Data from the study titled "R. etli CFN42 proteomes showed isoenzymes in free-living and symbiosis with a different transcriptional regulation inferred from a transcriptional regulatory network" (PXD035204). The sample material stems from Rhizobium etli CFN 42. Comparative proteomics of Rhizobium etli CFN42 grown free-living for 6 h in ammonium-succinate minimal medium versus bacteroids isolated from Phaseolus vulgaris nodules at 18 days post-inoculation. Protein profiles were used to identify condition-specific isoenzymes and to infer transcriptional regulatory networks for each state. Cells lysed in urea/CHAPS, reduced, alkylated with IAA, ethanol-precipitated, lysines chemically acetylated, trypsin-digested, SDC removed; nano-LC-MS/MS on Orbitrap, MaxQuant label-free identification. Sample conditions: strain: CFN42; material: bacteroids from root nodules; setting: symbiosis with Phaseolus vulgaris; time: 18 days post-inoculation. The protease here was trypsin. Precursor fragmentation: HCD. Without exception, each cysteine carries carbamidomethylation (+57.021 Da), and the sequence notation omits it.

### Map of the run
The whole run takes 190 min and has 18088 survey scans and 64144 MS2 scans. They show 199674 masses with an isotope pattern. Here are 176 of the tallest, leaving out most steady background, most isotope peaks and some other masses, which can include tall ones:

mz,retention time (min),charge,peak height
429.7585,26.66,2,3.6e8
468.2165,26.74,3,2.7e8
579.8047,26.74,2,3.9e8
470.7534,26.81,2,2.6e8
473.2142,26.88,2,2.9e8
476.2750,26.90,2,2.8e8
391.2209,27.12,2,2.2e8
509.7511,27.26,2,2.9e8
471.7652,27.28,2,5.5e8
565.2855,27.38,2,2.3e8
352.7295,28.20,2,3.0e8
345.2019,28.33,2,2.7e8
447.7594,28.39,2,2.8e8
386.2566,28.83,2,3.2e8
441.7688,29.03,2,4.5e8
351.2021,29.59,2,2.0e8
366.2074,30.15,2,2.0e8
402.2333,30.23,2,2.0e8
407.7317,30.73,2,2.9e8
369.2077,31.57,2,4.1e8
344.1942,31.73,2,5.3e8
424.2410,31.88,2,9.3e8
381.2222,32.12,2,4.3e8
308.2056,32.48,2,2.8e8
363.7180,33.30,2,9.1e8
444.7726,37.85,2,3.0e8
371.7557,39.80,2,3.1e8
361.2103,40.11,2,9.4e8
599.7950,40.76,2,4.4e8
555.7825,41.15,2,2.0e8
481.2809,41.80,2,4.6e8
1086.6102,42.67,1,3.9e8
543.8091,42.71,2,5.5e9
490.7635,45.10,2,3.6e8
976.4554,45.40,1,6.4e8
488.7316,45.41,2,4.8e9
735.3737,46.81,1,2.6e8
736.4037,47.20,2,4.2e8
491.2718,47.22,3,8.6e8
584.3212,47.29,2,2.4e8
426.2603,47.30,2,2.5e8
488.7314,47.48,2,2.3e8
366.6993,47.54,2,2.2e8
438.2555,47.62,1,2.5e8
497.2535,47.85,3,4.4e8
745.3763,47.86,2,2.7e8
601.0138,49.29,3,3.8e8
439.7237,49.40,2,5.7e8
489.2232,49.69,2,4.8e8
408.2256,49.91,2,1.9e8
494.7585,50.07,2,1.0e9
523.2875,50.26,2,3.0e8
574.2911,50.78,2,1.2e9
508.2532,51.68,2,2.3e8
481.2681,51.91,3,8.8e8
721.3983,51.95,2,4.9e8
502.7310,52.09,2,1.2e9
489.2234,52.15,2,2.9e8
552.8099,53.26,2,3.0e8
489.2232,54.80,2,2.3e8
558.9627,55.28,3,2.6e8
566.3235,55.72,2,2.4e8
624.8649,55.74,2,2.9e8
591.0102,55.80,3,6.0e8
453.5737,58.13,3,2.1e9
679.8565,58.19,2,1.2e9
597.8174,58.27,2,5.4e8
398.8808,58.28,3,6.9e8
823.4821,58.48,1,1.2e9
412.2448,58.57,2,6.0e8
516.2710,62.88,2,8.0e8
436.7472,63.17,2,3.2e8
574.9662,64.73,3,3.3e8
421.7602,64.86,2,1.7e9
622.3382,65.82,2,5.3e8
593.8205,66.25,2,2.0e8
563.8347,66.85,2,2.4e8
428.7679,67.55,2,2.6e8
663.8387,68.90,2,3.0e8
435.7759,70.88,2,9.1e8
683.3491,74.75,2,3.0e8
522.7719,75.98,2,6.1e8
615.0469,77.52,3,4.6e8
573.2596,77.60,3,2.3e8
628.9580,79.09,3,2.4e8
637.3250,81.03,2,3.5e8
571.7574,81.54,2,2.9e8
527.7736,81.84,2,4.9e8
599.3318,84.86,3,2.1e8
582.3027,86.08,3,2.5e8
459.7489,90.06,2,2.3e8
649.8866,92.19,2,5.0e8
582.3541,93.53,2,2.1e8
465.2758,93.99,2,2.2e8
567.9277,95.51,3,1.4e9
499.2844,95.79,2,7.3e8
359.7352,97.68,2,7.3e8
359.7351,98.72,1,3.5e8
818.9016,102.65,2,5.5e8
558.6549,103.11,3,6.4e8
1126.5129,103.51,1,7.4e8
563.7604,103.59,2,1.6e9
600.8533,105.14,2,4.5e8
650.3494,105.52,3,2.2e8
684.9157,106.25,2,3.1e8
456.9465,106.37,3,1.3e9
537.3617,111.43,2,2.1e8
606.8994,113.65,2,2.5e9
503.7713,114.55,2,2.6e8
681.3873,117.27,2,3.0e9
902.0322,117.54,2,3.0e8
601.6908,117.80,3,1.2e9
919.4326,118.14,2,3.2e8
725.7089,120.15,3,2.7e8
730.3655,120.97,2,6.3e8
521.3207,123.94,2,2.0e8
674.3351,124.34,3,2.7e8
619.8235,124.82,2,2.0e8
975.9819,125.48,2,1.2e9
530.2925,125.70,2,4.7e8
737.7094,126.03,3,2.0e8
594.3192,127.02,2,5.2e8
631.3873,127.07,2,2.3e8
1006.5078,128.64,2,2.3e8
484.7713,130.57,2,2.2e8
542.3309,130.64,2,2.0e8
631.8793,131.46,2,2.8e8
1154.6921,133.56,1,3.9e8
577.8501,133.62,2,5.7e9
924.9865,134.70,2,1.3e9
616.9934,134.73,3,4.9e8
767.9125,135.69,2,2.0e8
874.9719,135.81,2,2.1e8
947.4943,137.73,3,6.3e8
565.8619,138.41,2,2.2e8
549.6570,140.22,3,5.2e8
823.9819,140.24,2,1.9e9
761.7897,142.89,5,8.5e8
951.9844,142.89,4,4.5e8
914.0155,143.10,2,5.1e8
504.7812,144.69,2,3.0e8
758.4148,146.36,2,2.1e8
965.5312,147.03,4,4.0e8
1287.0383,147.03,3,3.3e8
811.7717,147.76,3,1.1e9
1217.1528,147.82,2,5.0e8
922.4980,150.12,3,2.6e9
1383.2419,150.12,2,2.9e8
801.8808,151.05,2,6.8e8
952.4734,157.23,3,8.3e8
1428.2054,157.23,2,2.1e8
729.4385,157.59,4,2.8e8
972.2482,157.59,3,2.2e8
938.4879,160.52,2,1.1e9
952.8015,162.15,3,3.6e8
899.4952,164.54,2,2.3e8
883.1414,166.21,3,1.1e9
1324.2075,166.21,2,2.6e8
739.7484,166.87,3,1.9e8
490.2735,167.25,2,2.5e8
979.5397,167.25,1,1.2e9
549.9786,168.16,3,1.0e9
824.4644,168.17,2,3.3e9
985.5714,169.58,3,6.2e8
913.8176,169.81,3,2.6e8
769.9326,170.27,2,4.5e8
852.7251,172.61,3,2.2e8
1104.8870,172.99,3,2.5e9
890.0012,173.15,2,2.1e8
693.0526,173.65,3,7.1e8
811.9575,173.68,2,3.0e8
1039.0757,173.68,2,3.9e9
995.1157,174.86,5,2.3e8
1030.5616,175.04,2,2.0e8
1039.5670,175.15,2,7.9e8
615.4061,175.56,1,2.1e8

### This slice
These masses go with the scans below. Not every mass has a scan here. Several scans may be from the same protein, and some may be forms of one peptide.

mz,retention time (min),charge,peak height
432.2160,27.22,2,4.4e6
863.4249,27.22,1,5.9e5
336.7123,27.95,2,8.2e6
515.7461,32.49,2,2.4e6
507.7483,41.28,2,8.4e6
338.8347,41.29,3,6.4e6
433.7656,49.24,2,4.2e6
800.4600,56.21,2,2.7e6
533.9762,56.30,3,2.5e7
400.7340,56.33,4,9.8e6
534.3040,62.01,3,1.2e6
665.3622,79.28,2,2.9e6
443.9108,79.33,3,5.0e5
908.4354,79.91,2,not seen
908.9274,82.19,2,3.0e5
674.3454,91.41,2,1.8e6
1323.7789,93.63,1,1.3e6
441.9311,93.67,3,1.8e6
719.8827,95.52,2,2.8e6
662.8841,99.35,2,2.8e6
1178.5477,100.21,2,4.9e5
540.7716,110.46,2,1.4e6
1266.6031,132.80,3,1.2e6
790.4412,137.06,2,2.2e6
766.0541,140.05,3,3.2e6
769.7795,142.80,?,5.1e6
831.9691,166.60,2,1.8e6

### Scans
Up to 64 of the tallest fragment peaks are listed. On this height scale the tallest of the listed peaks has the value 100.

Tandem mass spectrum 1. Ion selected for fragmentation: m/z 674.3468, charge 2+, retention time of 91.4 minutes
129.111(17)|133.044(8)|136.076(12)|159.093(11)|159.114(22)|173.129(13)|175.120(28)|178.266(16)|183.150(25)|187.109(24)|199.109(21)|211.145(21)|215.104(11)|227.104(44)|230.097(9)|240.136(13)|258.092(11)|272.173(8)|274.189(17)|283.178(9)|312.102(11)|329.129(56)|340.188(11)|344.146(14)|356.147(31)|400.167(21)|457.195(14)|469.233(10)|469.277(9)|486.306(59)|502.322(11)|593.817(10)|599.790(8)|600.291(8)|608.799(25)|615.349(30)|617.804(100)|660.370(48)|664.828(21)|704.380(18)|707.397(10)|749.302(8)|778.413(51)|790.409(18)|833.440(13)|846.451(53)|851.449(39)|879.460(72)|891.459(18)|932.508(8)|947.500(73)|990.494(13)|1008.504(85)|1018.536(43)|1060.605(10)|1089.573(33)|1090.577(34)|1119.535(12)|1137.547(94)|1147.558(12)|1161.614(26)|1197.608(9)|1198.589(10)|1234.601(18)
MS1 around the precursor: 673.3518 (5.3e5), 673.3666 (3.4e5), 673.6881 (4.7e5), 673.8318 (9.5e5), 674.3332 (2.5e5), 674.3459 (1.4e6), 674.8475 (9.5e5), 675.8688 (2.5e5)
Best hit: LPEETYEPLTR
Certainty: 99%
Competing matches: none
Ions assigned: y1 175.120, y4 486.306, y5 615.349, y6 778.413, y7 879.460, y8 1008.504, y9 1137.547, y10 1234.601, y10^2+ 617.804, b2 211.145, b3 340.188, b4 469.233, y4-17 469.277, y8-18 990.494, y9-18 1119.535, y10-18^2+ 608.799, a2 183.150, int PE-28 199.109, int PE 227.104, int PEE 356.147, int PEET 457.195, int PEETYE 749.302, imm(Y) 136.076

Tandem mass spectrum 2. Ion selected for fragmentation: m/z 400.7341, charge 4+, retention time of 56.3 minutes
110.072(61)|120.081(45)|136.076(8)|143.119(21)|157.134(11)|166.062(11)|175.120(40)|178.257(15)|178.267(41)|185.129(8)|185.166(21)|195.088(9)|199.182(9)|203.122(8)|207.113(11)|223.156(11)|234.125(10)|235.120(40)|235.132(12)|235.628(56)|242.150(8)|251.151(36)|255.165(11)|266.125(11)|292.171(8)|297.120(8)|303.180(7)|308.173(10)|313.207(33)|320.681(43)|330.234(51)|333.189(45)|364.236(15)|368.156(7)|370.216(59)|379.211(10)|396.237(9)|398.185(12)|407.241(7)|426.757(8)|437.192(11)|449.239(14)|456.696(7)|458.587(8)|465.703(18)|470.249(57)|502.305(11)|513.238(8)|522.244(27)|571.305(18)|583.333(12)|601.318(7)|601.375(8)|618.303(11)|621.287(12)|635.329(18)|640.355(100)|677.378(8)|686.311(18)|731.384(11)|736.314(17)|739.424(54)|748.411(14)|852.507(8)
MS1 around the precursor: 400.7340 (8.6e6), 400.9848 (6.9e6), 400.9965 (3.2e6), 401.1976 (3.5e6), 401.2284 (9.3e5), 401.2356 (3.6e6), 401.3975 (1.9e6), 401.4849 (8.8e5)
Best hit: LLHQQGAIVGLHGTR
Certainty: 99%
Competing matches: none
Ions assigned: y1 175.120, y3 333.189, y4 470.249, y4^2+ 235.628, y5 583.333, y5^2+ 292.171, y6 640.355, y6^2+ 320.681, y7 739.424, y7^2+ 370.216, y8 852.507, y8^2+ 426.757, y13^3+ 458.587, b3 364.236, b6 677.378, b7 748.411, b7-17 731.384, a2 199.182, int AI-28 157.134, int AI 185.129, int HG 195.088, int LH-28 223.156, int GAI 242.150, int LH 251.151, int HQ 266.125, int GLH 308.173, int LHQ 379.211, int VGLH 407.241, imm(H) 110.072

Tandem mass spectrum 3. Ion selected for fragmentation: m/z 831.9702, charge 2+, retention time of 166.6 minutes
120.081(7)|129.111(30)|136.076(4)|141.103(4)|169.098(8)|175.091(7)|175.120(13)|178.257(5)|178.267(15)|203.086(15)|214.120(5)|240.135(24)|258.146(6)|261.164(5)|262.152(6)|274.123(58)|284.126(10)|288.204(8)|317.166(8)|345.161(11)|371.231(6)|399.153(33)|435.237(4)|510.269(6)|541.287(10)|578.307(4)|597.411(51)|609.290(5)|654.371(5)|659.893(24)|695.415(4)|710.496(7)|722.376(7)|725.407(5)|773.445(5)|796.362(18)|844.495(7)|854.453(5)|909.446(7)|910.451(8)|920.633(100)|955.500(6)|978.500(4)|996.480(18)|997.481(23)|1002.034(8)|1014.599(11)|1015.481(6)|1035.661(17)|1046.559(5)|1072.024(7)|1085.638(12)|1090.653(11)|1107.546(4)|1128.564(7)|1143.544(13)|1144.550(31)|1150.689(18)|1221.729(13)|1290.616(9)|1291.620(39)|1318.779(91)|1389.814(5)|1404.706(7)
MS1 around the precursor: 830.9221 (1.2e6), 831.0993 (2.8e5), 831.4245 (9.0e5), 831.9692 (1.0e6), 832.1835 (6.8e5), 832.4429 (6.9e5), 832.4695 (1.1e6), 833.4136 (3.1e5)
Best hit: MAAAPADDPLIPVILR
Certainty: 99%
Competing matches: none
Ions assigned: y1 175.120, y2 288.204, y5 597.411, y6 710.496, y8 920.633, y9 1035.661, y10 1150.689, y11 1221.729, y12 1318.779, y12^2+ 659.893, y13 1389.814, y13^2+ 695.415, b2 203.086, b3 274.123, b4 345.161, a2 175.091, a4 317.166, int AP-28 141.103, int AP 169.098, int AAA 214.120, int AAP 240.135, int PAD 284.126, int PADD 399.153, int PADDPL 609.290

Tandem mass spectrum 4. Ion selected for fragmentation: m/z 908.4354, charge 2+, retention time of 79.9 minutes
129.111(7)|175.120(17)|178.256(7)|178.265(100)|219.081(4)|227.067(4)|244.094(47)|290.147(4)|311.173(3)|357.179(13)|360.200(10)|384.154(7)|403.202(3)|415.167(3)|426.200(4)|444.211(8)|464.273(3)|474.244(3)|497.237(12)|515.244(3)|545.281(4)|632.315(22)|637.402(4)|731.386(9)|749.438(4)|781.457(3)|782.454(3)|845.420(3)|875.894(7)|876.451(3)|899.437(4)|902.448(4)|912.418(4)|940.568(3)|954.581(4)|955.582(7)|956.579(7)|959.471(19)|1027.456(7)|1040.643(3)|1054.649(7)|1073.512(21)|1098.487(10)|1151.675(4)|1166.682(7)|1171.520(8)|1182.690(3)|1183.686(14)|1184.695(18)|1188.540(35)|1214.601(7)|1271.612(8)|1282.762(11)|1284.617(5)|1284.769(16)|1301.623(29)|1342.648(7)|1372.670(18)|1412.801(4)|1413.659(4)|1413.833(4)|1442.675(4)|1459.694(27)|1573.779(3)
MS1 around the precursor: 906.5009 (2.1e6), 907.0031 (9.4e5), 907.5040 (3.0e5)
Best hit: DQISALDNGGNVSANGQR
Certainty: 99%
Competing matches: none
Ions assigned: y1 175.120, y3 360.200, y4 474.244, y5 545.281, y6 632.315, y7 731.386, y8 845.420, y9 902.448, y10 959.471, y11 1073.512, y12 1188.540, y13 1301.623, y14 1372.670, y15 1459.694, b2 244.094, b3 357.179, b4 444.211, b5 515.244, y12-17 1171.520, y15-17 1442.675, b2-17 227.067, b4-18 426.200, b5-18 497.237, precursor-18^2+ 899.437

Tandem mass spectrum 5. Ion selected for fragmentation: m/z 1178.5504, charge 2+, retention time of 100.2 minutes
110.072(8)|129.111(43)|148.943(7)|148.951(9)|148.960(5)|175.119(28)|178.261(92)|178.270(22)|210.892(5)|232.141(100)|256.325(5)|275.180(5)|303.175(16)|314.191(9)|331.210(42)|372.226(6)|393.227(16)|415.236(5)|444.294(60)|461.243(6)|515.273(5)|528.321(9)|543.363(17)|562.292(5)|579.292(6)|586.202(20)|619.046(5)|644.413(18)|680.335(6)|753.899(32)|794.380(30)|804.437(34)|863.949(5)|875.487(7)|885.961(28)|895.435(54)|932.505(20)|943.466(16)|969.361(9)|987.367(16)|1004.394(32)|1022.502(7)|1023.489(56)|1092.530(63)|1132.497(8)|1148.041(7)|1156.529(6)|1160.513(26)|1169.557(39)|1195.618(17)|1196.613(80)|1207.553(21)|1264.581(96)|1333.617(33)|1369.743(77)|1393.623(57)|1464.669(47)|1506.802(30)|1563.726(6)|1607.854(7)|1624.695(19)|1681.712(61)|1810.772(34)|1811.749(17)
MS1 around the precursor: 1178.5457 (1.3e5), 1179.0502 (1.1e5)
Best hit: unassigned

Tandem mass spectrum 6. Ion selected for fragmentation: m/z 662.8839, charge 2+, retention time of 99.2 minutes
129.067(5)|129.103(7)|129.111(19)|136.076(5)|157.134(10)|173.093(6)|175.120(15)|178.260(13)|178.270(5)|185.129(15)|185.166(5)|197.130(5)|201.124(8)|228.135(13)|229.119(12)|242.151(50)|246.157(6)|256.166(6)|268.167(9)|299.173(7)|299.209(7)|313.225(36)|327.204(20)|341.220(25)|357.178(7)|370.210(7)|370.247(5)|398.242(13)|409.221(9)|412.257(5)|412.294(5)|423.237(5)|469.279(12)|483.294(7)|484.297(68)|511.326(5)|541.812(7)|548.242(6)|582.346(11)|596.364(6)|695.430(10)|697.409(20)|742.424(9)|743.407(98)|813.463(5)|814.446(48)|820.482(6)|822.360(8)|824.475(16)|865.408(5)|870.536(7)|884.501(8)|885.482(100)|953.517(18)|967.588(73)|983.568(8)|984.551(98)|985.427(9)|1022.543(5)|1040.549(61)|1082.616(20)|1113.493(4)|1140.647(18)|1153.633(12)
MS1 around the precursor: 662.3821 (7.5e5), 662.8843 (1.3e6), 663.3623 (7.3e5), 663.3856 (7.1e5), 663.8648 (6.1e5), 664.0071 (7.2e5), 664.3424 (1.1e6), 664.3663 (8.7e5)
Best hit: IAGVVAAPASQ[+0.9840]LAR
Certainty: 90%
Competing matches: none
Ions assigned: y1 175.120, y2 246.157, y7 743.407, y8 814.446, y9 885.482, y10 984.551, y12 1140.647, b2 185.129, b3 242.151, b4 341.220, b6 511.326, a2 157.134, a4 313.225, int AG 129.067, int AGV 228.135, int GVV 256.166, int AGVV 327.204

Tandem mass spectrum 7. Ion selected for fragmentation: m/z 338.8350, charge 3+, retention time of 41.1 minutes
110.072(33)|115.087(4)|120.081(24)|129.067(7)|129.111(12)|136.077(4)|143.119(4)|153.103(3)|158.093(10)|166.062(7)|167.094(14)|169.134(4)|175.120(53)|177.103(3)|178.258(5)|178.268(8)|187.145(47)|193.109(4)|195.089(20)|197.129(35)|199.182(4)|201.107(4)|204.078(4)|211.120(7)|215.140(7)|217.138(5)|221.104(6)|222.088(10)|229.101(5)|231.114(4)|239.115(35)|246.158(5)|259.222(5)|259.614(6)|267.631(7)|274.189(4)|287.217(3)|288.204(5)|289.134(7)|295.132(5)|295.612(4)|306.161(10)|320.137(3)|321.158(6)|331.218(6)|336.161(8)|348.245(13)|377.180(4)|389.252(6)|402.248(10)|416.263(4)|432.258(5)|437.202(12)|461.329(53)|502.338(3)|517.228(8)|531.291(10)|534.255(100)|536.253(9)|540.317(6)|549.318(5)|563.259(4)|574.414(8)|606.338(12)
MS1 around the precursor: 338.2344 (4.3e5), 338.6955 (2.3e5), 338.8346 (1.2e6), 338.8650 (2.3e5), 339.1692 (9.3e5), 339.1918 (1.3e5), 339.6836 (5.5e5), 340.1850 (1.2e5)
Best hit: ELTHPMMR
Certainty: 99%
Competing matches: none
Ions assigned: y1 175.120, y2 306.161, y3 437.202, y4 534.255, y4^2+ 267.631, y5^2+ 336.161, y1-17 158.093, y2-17 289.134, y4-17 517.228, a2 215.140, imm(H) 110.072

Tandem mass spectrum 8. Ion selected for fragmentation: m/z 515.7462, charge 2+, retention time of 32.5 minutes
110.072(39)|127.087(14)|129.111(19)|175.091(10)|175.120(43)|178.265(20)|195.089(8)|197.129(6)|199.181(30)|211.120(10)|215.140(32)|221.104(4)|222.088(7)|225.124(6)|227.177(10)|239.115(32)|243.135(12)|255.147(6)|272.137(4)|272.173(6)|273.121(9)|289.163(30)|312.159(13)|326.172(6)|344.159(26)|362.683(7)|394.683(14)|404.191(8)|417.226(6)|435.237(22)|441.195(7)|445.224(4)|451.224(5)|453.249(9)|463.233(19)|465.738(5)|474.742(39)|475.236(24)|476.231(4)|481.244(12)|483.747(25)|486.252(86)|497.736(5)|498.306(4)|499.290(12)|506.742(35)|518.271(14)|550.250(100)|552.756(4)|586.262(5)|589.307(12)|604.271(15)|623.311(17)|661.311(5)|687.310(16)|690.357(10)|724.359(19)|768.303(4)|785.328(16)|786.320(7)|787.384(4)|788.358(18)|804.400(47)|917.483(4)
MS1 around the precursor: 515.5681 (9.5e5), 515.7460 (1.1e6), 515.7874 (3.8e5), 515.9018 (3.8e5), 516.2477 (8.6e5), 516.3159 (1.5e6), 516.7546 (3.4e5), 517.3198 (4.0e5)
Relative to scan 7, this peptide measures about 15.99 Da heavier. Shared peaks include that scan's y1. Moved by the same mass, divided by the ion's charge: that scan's y4 to 550.250, y5^2+ to 344.159.
Best hit: ELTHPMM[+15.9949]R
Certainty: 50%
Competing matches: ELTHPM[+15.9949]MR (45%)
The site of the modification is ambiguous.
Ions assigned for the leading candidate: y1 175.120, y4 550.250, y5 687.310, y5^2+ 344.159, y6 788.358, y6^2+ 394.683, y7^2+ 451.224, b2 243.135, b4 481.244, y4-64 486.252, y5-64 623.311, y5-64^2+ 312.159, y6-64 724.359, y6-64^2+ 362.683, b2-18 225.124, b3-18 326.172, b4-18 463.233, a2 215.140, a4 453.249, precursor-64^2+ 483.747, precursor-18^2+ 506.742, imm(H) 110.072

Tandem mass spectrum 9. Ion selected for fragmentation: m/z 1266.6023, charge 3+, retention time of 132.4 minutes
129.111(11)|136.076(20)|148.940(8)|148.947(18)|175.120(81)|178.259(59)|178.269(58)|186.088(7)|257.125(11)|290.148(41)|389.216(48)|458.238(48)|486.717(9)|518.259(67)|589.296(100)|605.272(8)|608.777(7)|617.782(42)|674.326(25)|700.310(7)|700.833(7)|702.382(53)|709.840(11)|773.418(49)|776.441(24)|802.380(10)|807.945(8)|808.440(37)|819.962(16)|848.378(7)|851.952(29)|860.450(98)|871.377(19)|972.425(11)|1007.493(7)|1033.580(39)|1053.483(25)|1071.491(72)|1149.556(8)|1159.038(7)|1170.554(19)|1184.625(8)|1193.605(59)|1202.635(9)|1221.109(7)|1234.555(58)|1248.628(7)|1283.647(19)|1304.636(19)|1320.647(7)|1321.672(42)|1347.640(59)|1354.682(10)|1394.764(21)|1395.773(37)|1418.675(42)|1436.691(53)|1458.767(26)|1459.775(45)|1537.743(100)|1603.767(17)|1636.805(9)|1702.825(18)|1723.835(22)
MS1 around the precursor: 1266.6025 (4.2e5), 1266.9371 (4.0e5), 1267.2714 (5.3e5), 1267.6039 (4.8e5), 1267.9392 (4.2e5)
Best hit: unknown

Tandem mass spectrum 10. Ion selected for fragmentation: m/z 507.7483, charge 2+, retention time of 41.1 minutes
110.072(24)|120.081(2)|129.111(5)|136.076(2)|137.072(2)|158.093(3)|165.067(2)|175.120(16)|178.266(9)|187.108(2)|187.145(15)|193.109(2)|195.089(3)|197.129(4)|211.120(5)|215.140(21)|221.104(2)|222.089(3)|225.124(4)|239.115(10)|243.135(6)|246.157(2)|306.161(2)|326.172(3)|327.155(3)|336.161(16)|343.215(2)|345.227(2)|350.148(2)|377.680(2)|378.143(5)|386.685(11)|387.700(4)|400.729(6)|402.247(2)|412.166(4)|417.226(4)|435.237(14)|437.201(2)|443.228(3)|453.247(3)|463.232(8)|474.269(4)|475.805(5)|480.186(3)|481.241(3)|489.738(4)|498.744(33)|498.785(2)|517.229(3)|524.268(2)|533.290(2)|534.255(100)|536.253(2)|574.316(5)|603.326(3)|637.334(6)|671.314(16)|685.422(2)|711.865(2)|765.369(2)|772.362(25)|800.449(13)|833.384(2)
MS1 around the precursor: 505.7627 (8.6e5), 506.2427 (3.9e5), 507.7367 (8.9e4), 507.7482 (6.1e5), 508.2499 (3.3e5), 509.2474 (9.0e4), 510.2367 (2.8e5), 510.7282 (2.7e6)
Same neutral mass as scan 7, at another charge and at about the same time. Recurring here: that scan's y1, y2, y3, y4 and y5^2+.
Best hit: ELTHPMMR
Certainty: 99%
Competing matches: none
Ions assigned: y1 175.120, y2 306.161, y3 437.201, y4 534.255, y5 671.314, y5^2+ 336.161, y6 772.362, y6^2+ 386.685, y7^2+ 443.228, b2 243.135, b4 481.241, y1-17 158.093, y4-17 517.229, y6-18^2+ 377.680, b2-18 225.124, b3-18 326.172, b4-18 463.232, a2 215.140, a4 453.247, precursor-18^2+ 498.744, int TH-28 211.120, int TH-18 221.104, int TH 239.115, imm(H) 110.072

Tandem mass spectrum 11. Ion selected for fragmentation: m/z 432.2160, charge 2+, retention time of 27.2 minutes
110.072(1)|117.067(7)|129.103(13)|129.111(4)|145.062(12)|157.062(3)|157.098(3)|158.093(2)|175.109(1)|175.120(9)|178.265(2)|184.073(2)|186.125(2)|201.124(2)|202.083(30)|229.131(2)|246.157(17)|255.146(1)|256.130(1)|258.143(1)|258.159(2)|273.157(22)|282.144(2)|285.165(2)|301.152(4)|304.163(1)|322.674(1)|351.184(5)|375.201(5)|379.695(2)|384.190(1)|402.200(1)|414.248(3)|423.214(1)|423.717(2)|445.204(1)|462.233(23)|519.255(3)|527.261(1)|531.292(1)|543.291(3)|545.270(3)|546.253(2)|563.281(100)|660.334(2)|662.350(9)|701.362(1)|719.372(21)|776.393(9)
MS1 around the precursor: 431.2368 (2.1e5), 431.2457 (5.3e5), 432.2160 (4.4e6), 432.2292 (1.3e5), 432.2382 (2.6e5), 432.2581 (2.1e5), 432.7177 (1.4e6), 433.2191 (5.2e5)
Best hit: SGGVTSEAR
Certainty: 99%
Competing matches: none
Ions assigned: y1 175.120, y2 246.157, y3 375.201, y4 462.233, y5 563.281, y5^2+ 282.144, y6 662.350, y7 719.372, y8 776.393, b2 145.062, b3 202.083, b4 301.152, b5 402.200, y1-17 158.093, y2-17 229.131, y4-17 445.204, y5-18 545.270, y5-17 546.253, y6-18^2+ 322.674, y7-18 701.362, y7-18^2+ 351.184, y8-18^2+ 379.695, b3-18 184.073, b5-18 384.190, a2 117.067, a4 273.157, precursor-18^2+ 423.214, int GV-28 129.103, int GV 157.098, int VT 201.124

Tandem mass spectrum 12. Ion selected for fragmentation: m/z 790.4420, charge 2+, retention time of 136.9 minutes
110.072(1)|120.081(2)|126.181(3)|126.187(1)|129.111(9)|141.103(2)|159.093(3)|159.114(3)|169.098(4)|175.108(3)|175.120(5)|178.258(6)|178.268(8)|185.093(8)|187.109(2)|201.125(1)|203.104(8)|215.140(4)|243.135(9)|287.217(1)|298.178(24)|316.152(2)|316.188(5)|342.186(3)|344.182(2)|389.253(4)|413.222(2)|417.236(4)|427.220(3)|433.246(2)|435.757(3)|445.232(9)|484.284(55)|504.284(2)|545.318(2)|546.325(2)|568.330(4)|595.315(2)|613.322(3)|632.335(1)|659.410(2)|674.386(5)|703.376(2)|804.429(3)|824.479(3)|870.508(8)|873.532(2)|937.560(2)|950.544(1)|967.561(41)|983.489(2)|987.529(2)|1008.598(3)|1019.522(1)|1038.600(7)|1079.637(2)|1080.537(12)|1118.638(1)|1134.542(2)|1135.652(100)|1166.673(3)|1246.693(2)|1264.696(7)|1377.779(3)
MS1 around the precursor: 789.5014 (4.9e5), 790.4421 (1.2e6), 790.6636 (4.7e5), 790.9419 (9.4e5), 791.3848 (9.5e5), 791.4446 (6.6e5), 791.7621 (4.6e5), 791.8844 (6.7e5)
Best hit: TTLEPAPPVGLDLTR
Certainty: 99%
Competing matches: none
Ions assigned: y1 175.120, y3 389.253, y4 504.284, y6 674.386, y8 870.508, y8^2+ 435.757, y9 967.561, y9^2+ 484.284, y10 1038.600, y11 1135.652, y11^2+ 568.330, y12 1264.696, y13 1377.779, b2 203.104, b3 316.188, b4 445.232, b6 613.322, y9-17 950.544, y12-18 1246.693, b2-18 185.093, b3-18 298.178, b4-18 427.220, b6-18 595.315, a2 175.108, a4 417.236, int PA-28 141.103, int PA 169.098, int TL 215.140, int LE 243.135, int TLE 344.182

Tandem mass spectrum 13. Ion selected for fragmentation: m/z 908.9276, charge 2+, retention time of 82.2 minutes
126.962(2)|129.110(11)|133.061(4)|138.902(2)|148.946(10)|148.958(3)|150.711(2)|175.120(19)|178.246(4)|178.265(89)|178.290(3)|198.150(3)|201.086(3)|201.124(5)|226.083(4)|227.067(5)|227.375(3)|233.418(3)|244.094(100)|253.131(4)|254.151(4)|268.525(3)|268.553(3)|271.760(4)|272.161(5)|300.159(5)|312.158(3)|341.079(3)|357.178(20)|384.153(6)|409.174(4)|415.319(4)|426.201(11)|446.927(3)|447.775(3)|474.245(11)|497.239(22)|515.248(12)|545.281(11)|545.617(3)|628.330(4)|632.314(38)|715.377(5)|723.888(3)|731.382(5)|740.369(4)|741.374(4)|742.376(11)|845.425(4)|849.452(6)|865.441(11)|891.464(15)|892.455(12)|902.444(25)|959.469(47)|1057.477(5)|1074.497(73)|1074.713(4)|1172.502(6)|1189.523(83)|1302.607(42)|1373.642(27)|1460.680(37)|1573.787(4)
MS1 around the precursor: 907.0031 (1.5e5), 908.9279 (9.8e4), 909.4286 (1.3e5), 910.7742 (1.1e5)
Compared with scan 4, the neutral mass is about 0.98 Da heavier. Recurring here: scan 4's y1, y4, y5, y6, y7, y8, y9 and y10. Moved by the same mass: that scan's y11 to 1074.497, y12 to 1189.523, y13 to 1302.607, y14 to 1373.642, y15 to 1460.680.
Best hit: DQISALDN[+0.9840]GGNVSANGQR
Certainty: 99%
Competing matches: none
Ions assigned: y1 175.120, y4 474.245, y5 545.281, y6 632.314, y7 731.382, y8 845.425, y9 902.444, y10 959.469, y11 1074.497, y12 1189.523, y13 1302.607, y14 1373.642, y15 1460.680, b2 244.094, b3 357.178, b5 515.248, b6 628.330, y11-17 1057.477, y12-17 1172.502, b2-18 226.083, b2-17 227.067, b4-18 426.201, b5-18 497.239, int IS 201.124, int ISA-18 254.151, int ISA 272.161, int ALD 300.159

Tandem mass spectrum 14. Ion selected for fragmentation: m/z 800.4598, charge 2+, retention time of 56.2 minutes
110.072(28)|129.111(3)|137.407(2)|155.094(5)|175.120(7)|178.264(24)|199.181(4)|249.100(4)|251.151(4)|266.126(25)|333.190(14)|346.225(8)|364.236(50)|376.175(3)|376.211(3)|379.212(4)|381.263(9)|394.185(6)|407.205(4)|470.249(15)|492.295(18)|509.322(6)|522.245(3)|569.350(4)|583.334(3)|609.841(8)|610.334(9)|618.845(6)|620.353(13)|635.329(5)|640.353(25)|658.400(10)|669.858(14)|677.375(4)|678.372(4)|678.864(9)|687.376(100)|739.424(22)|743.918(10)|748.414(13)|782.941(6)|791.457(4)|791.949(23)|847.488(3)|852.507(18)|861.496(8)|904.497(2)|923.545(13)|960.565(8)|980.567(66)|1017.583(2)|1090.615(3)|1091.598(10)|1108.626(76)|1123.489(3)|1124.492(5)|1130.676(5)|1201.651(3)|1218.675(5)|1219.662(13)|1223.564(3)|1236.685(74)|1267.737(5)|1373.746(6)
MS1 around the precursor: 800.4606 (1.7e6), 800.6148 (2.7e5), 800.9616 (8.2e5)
Same neutral mass as scan 2, at another charge and at about the same time. The peaks in common include scan 2's b7, y1, y3, y4, y5, y6, y7 and y8.
Best hit: LLHQQGAIVGLHGTR
Certainty: 99%
Competing matches: none
Ions assigned: y1 175.120, y3 333.190, y4 470.249, y5 583.334, y6 640.353, y7 739.424, y8 852.507, y9 923.545, y10 980.567, y11 1108.626, y12 1236.685, y12^2+ 618.845, y13 1373.746, y13^2+ 687.376, y14^2+ 743.918, b3 364.236, b4 492.295, b5 620.353, b6 677.375, b7 748.414, b8 861.496, b9 960.565, b10 1017.583, b11 1130.676, b12 1267.737, y11-18 1090.615, y11-17 1091.598, y12-18 1218.675, y12-17 1219.662, y12-18^2+ 609.841, y12-17^2+ 610.334, y13-18^2+ 678.372, y13-17^2+ 678.864, b3-18 346.225, a2 199.181, precursor-18^2+ 791.457, precursor-17^2+ 791.949, int LH 251.151, int HQ 266.126, int LHQ 379.212, int HQQ 394.185, imm(H) 110.072

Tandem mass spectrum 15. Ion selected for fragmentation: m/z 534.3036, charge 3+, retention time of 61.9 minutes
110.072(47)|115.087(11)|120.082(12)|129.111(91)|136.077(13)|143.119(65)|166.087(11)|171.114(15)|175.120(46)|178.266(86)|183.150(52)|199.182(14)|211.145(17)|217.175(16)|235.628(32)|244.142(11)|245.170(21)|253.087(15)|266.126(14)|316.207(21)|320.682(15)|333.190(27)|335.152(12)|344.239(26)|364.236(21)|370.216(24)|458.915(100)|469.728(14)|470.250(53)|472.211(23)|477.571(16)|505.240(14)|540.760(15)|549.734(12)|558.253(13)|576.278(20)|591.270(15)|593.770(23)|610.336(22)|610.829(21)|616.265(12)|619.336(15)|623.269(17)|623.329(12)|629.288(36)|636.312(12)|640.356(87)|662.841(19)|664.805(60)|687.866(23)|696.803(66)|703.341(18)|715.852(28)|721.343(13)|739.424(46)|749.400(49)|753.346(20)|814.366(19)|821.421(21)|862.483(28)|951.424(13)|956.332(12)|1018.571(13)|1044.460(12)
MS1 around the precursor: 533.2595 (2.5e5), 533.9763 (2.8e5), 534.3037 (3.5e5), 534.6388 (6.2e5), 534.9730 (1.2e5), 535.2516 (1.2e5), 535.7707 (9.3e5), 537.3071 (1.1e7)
Best hit: LLHQ[+0.9840]QGAIVGLHGTR
Certainty: 50%
Competing matches: LLHQQ[+0.9840]GAIVGLHGTR (50%)
The site of the modification is ambiguous.
Ions assigned for the leading candidate: y1 175.120, y3 333.190, y4 470.250, y4^2+ 235.628, y6 640.356, y6^2+ 320.682, y7 739.424, y7^2+ 370.216, y12^2+ 619.336, y13^2+ 687.866, y13^3+ 458.915, b3 364.236, b7 749.400, b8 862.483, b10 1018.571, y6-17 623.329, y12-18^2+ 610.336, y12-17^2+ 610.829, a2 199.182, imm(H) 110.072

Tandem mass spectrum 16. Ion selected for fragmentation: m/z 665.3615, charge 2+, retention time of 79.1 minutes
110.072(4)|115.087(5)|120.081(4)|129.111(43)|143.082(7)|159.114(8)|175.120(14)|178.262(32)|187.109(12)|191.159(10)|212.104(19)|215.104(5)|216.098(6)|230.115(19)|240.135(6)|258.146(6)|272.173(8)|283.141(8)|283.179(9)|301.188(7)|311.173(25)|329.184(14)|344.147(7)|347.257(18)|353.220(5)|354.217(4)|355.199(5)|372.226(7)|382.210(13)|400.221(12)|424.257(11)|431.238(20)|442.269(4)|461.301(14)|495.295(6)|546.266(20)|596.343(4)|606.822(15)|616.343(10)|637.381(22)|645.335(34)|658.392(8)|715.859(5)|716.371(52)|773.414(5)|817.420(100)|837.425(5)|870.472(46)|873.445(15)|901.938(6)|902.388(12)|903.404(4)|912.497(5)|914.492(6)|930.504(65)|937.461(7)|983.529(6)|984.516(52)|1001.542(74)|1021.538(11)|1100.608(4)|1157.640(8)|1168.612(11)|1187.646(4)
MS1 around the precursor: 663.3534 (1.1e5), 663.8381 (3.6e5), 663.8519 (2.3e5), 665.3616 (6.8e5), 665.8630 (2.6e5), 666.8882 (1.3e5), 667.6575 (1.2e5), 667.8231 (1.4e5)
Best hit: AASVALTAVDAQGR
Certainty: 99%
Competing matches: none
Ions assigned: y1 175.120, y4 431.238, y5 546.266, y6 645.335, y7 716.371, y8 817.420, y9 930.504, y10 1001.542, y11 1100.608, y12 1187.646, b2 143.082, b3 230.115, b4 329.184, b5 400.221, y9-18 912.497, y10-18 983.529, y10-17 984.516, b3-18 212.104, b4-18 311.173, b5-18 382.210, b6-18 495.295, b7-18 596.343, a2 115.087, a4 301.188, a5 372.226, int SV-28 159.114, int SV 187.109, int VD 215.104, int ASV-18 240.135, int ASV 258.146

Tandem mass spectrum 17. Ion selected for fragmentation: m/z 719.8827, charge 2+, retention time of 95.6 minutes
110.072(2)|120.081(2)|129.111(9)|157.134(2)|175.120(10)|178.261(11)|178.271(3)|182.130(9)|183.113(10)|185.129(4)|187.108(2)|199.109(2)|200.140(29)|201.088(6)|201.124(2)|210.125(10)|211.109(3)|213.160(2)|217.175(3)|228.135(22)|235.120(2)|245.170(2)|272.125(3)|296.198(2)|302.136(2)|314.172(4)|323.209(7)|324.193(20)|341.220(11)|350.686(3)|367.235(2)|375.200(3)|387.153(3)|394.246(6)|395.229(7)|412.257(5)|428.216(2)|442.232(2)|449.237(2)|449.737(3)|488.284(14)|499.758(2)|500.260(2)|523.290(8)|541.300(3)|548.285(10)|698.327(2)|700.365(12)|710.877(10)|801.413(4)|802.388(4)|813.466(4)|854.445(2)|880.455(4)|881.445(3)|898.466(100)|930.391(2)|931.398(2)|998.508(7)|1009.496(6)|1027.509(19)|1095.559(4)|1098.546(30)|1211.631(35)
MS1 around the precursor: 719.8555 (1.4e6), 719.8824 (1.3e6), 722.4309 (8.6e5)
Best hit: QVLAEPTPDLAER
Certainty: 99%
Competing matches: none
Ions assigned: y1 175.120, y3 375.200, y4 488.284, y6 700.365, y6^2+ 350.686, y7 801.413, y8 898.466, y8^2+ 449.737, y9 1027.509, y10 1098.546, y11 1211.631, b2 228.135, b3 341.220, b4 412.257, b5 541.300, y8-18 880.455, y8-17 881.445, y9-18 1009.496, b2-18 210.125, b2-17 211.109, b3-18 323.209, b3-17 324.193, b4-18 394.246, b4-17 395.229, b5-18 523.290, a2 200.140, precursor-18^2+ 710.877, int LA-28 157.134, int LA 185.129, int PT 199.109, int AE 201.088, int VL 213.160, int LAE 314.172

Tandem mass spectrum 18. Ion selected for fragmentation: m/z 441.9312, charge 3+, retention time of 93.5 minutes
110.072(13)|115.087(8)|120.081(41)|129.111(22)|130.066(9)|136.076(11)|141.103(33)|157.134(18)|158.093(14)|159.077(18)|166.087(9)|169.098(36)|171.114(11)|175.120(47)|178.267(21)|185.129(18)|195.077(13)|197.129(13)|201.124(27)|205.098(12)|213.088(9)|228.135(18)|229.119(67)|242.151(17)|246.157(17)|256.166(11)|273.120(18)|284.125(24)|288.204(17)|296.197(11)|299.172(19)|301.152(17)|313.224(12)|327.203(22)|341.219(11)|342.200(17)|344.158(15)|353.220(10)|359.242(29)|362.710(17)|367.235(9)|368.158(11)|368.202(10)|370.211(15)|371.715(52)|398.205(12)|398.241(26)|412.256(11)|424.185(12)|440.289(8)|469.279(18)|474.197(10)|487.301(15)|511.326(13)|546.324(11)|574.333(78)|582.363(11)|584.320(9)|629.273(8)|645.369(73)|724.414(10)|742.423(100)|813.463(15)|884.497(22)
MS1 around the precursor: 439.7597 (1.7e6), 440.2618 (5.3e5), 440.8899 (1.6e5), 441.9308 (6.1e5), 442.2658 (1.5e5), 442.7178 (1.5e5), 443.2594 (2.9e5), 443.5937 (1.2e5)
Compared with scan 6, this peptide measures about 0.98 Da lighter. The peaks in common include scan 6's b2, b3, b4, b6, y1 and y2. Shifted by that mass: scan 6's y7 to 742.423, y8 to 813.463, y9 to 884.497.
Best hit: IAGVVAAPASQLAR
Certainty: 99%
Competing matches: none
Ions assigned: y1 175.120, y2 246.157, y3 359.242, y4 487.301, y5 574.333, y6 645.369, y7 742.423, y7^2+ 371.715, y8 813.463, y9 884.497, b2 185.129, b3 242.151, b4 341.219, b5 440.289, b6 511.326, b7 582.363, y1-17 158.093, y7-18 724.414, y7-18^2+ 362.710, a2 157.134, a4 313.224, int AP-28 141.103, int AS 159.077, int AP 169.098, int VA 171.114, int AGV 228.135, int GVV 256.166, int AGVV 327.203

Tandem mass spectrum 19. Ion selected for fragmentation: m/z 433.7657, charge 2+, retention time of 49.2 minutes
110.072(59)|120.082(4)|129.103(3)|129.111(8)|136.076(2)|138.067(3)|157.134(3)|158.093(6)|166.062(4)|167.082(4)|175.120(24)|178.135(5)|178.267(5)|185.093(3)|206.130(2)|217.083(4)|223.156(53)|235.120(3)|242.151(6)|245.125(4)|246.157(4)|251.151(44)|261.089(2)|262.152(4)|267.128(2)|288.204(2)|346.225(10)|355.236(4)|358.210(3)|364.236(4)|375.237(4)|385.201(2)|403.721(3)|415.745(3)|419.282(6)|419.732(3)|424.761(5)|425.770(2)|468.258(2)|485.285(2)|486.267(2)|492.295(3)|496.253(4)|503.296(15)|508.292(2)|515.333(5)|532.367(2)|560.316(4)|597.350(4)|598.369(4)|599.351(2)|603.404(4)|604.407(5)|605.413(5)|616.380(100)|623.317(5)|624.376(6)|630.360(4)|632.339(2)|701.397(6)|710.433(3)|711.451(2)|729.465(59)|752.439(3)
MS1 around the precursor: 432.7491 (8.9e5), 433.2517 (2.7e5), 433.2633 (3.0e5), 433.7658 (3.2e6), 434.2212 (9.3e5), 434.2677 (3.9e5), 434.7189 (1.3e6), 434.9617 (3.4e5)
Best hit: HLLQISR
Certainty: 99%
Competing matches: none
Ions assigned: y1 175.120, y2 262.152, y3 375.237, y4 503.296, y5 616.380, y6 729.465, b2 251.151, b3 364.236, b4 492.295, y1-17 158.093, y2-17 245.125, y3-17 358.210, y4-18 485.285, y4-17 486.267, y5-18 598.369, y5-17 599.351, y6-18 711.451, b3-18 346.225, a2 223.156, precursor-18^2+ 424.761, int LQ 242.151, int LLQ 355.236, imm(H) 110.072

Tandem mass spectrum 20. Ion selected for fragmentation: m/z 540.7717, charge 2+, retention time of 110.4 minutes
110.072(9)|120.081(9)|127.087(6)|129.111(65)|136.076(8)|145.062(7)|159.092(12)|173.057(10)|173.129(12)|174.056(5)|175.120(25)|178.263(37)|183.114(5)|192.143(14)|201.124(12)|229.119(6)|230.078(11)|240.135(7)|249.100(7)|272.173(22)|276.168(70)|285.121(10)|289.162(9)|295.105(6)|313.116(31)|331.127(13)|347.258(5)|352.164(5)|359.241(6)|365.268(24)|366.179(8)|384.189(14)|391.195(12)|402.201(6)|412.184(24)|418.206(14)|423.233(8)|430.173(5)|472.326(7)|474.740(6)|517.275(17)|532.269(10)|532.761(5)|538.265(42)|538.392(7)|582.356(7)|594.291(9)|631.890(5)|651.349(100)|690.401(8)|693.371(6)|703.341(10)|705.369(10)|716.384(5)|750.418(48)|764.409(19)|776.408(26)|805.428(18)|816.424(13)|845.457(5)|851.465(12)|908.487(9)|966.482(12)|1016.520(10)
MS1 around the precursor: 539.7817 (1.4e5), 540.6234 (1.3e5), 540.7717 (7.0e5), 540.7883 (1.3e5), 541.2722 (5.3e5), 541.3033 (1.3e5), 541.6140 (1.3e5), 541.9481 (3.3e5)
Best hit: N[+0.9840]GGTVLFDTR
Certainty: 98%
Competing matches: none
Ions assigned: y1 175.120, y2 276.168, y3 391.195, y4 538.265, y5 651.349, y6 750.418, y7 851.465, y8 908.487, b2 173.057, b3 230.078, b4 331.127, y9-17^2+ 474.740, b4-18 313.116, b5-18 412.184, a2 145.062, int TV-28 173.129, int TV-18 183.114, int TV 201.124, imm(F) 120.081

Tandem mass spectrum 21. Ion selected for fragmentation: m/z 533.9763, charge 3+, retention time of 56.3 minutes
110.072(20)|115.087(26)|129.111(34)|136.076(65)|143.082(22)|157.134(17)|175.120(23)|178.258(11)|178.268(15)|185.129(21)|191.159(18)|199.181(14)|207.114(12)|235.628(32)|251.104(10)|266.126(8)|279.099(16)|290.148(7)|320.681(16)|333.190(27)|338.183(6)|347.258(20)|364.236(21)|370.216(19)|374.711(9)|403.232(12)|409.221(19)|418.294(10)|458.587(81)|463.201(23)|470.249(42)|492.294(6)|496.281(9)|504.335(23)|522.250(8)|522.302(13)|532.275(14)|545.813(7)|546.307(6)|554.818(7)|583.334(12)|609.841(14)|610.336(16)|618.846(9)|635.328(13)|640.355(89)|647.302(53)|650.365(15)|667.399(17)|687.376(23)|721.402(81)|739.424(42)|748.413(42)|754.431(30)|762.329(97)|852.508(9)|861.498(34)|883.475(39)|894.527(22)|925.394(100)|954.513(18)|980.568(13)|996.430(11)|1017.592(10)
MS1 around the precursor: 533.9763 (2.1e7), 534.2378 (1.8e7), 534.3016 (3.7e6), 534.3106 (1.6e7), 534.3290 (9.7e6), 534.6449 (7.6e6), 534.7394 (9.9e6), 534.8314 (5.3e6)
The same neutral mass as scan 2, in a different charge state and at about the same time. The peaks in common include scan 2's y4^2+, y5, y6, y6^2+, y7, y7^2+, y8 and y13^3+.
Best hit: LLHQQGAIVGLHGTR
Certainty: 99%
Competing matches: none
Ions assigned: y1 175.120, y3 333.190, y4 470.249, y4^2+ 235.628, y5 583.334, y6 640.355, y6^2+ 320.681, y7 739.424, y7^2+ 370.216, y8 852.508, y10 980.568, y11^2+ 554.818, y12^2+ 618.846, y13^2+ 687.376, y13^3+ 458.587, y14^3+ 496.281, b3 364.236, b4 492.294, b7 748.413, b7^2+ 374.711, b8 861.498, b10 1017.592, y11-18^2+ 545.813, y11-17^2+ 546.307, y12-18^2+ 609.841, y12-17^2+ 610.336, a2 199.181, int AI-28 157.134, int AI 185.129, int HQ 266.126, int LHGT 409.221, imm(H) 110.072
Further peaks fit a co-eluting peptide: AAYDDELDR/2 at m/z 534.24, with b2 143.082, y2 290.148, y3 403.232, y4 532.275, y5 647.302, y6 762.329, y7 925.394, y8 996.430

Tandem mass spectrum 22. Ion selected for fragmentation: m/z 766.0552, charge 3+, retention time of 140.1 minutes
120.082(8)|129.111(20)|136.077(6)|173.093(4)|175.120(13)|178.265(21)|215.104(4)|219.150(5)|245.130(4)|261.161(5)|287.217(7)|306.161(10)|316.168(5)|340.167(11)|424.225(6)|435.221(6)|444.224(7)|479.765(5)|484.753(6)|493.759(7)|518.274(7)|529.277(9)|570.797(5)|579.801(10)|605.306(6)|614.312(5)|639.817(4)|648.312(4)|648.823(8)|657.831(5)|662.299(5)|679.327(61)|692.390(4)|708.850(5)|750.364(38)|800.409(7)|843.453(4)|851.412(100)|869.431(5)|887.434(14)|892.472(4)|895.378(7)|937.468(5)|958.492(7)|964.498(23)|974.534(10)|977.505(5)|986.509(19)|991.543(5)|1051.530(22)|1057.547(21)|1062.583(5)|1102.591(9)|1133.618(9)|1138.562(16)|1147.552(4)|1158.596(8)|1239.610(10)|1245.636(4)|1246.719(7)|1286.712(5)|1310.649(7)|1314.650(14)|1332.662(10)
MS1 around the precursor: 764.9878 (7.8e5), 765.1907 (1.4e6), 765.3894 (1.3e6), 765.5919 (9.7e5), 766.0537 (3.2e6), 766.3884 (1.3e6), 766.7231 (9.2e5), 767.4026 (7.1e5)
Best hit: VDFRPGQSVATSSITAPFEMR
Certainty: 99%
Competing matches: none
Ions assigned: y1 175.120, y2 306.161, y5 679.327, y5^2+ 340.167, y6 750.364, y7 851.412, y8 964.498, y9 1051.530, y10 1138.562, y11 1239.610, y12 1310.649, b2 215.104, b4 518.274, b7 800.409, b8 887.434, b8^2+ 444.224, b9 986.509, b9^2+ 493.759, b10 1057.547, b10^2+ 529.277, b11 1158.596, b11^2+ 579.801, b12 1245.636, b13 1332.662, y5-17 662.299, b8-18 869.431, b8-18^2+ 435.221, b9-18^2+ 484.753, b11-18^2+ 570.797, b12-18^2+ 614.312, b13-18 1314.650, b13-18^2+ 657.831, int AT 173.093, int PF 245.130, int APF 316.168, imm(F) 120.082

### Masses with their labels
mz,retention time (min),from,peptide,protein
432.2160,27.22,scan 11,SGGVTSEAR,Hypothetical conserved protein (Q2K5R5)
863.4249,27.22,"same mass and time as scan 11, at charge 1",SGGVTSEAR,Hypothetical conserved protein (Q2K5R5)
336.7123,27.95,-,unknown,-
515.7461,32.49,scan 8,ELTHPMM[+15.9949]R (site uncertain),fabG2
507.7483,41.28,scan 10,ELTHPMMR,fabG2
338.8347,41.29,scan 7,ELTHPMMR,fabG2
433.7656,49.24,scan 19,HLLQISR,Hypothetical conserved protein (Q2K5R5)
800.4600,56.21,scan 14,LLHQQGAIVGLHGTR,fabG2
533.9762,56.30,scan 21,LLHQQGAIVGLHGTR,fabG2
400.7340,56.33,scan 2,LLHQQGAIVGLHGTR,fabG2
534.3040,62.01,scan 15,LLHQ[+0.9840]QGAIVGLHGTR (site uncertain),fabG2
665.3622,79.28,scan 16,AASVALTAVDAQGR,Hypothetical conserved protein (Q2K5R5)
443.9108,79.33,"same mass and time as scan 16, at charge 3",AASVALTAVDAQGR,Hypothetical conserved protein (Q2K5R5)
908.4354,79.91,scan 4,DQISALDNGGNVSANGQR,Hypothetical conserved protein (Q2K5R5)
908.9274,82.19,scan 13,DQISALDN[+0.9840]GGNVSANGQR,Hypothetical conserved protein (Q2K5R5)
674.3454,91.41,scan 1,LPEETYEPLTR,Hypothetical conserved protein (Q2K5R5)
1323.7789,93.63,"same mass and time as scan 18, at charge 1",IAGVVAAPASQLAR,rplJ
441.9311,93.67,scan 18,IAGVVAAPASQLAR,rplJ
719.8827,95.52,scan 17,QVLAEPTPDLAER,Hypothetical conserved protein (Q2K5R5)
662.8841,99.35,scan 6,IAGVVAAPASQ[+0.9840]LAR,rplJ
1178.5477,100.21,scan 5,unknown,-
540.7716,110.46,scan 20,N[+0.9840]GGTVLFDTR,Hypothetical conserved protein (Q2K5R5)
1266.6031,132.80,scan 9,unknown,-
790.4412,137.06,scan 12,TTLEPAPPVGLDLTR,Hypothetical conserved protein (Q2K5R5)
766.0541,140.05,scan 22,VDFRPGQSVATSSITAPFEMR,Hypothetical conserved protein (Q2K5R5)
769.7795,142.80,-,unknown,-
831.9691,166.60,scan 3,MAAAPADDPLIPVILR,Hypothetical conserved protein (Q2K5R5)

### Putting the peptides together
- Scans 1, 3, 4, 11, 12, 13, 16, 17, 19, 20 and 22: 10 peptides of Hypothetical conserved protein (RHE_CH03054, Q2K5R5). These scans cover residues 247-260, 267-287, 378-388, 404-419, 460-472, 520-535, 730-744 and 778-805 of its 937 residues.
- Scans 2, 7, 8, 10, 14, 15 and 21: 2 peptides of 3-oxoacyl-[acyl-carrier-protein] reductase (fabG2, Q2KA90). These scans cover residues 25-39 and 121-128 of its 245 residues.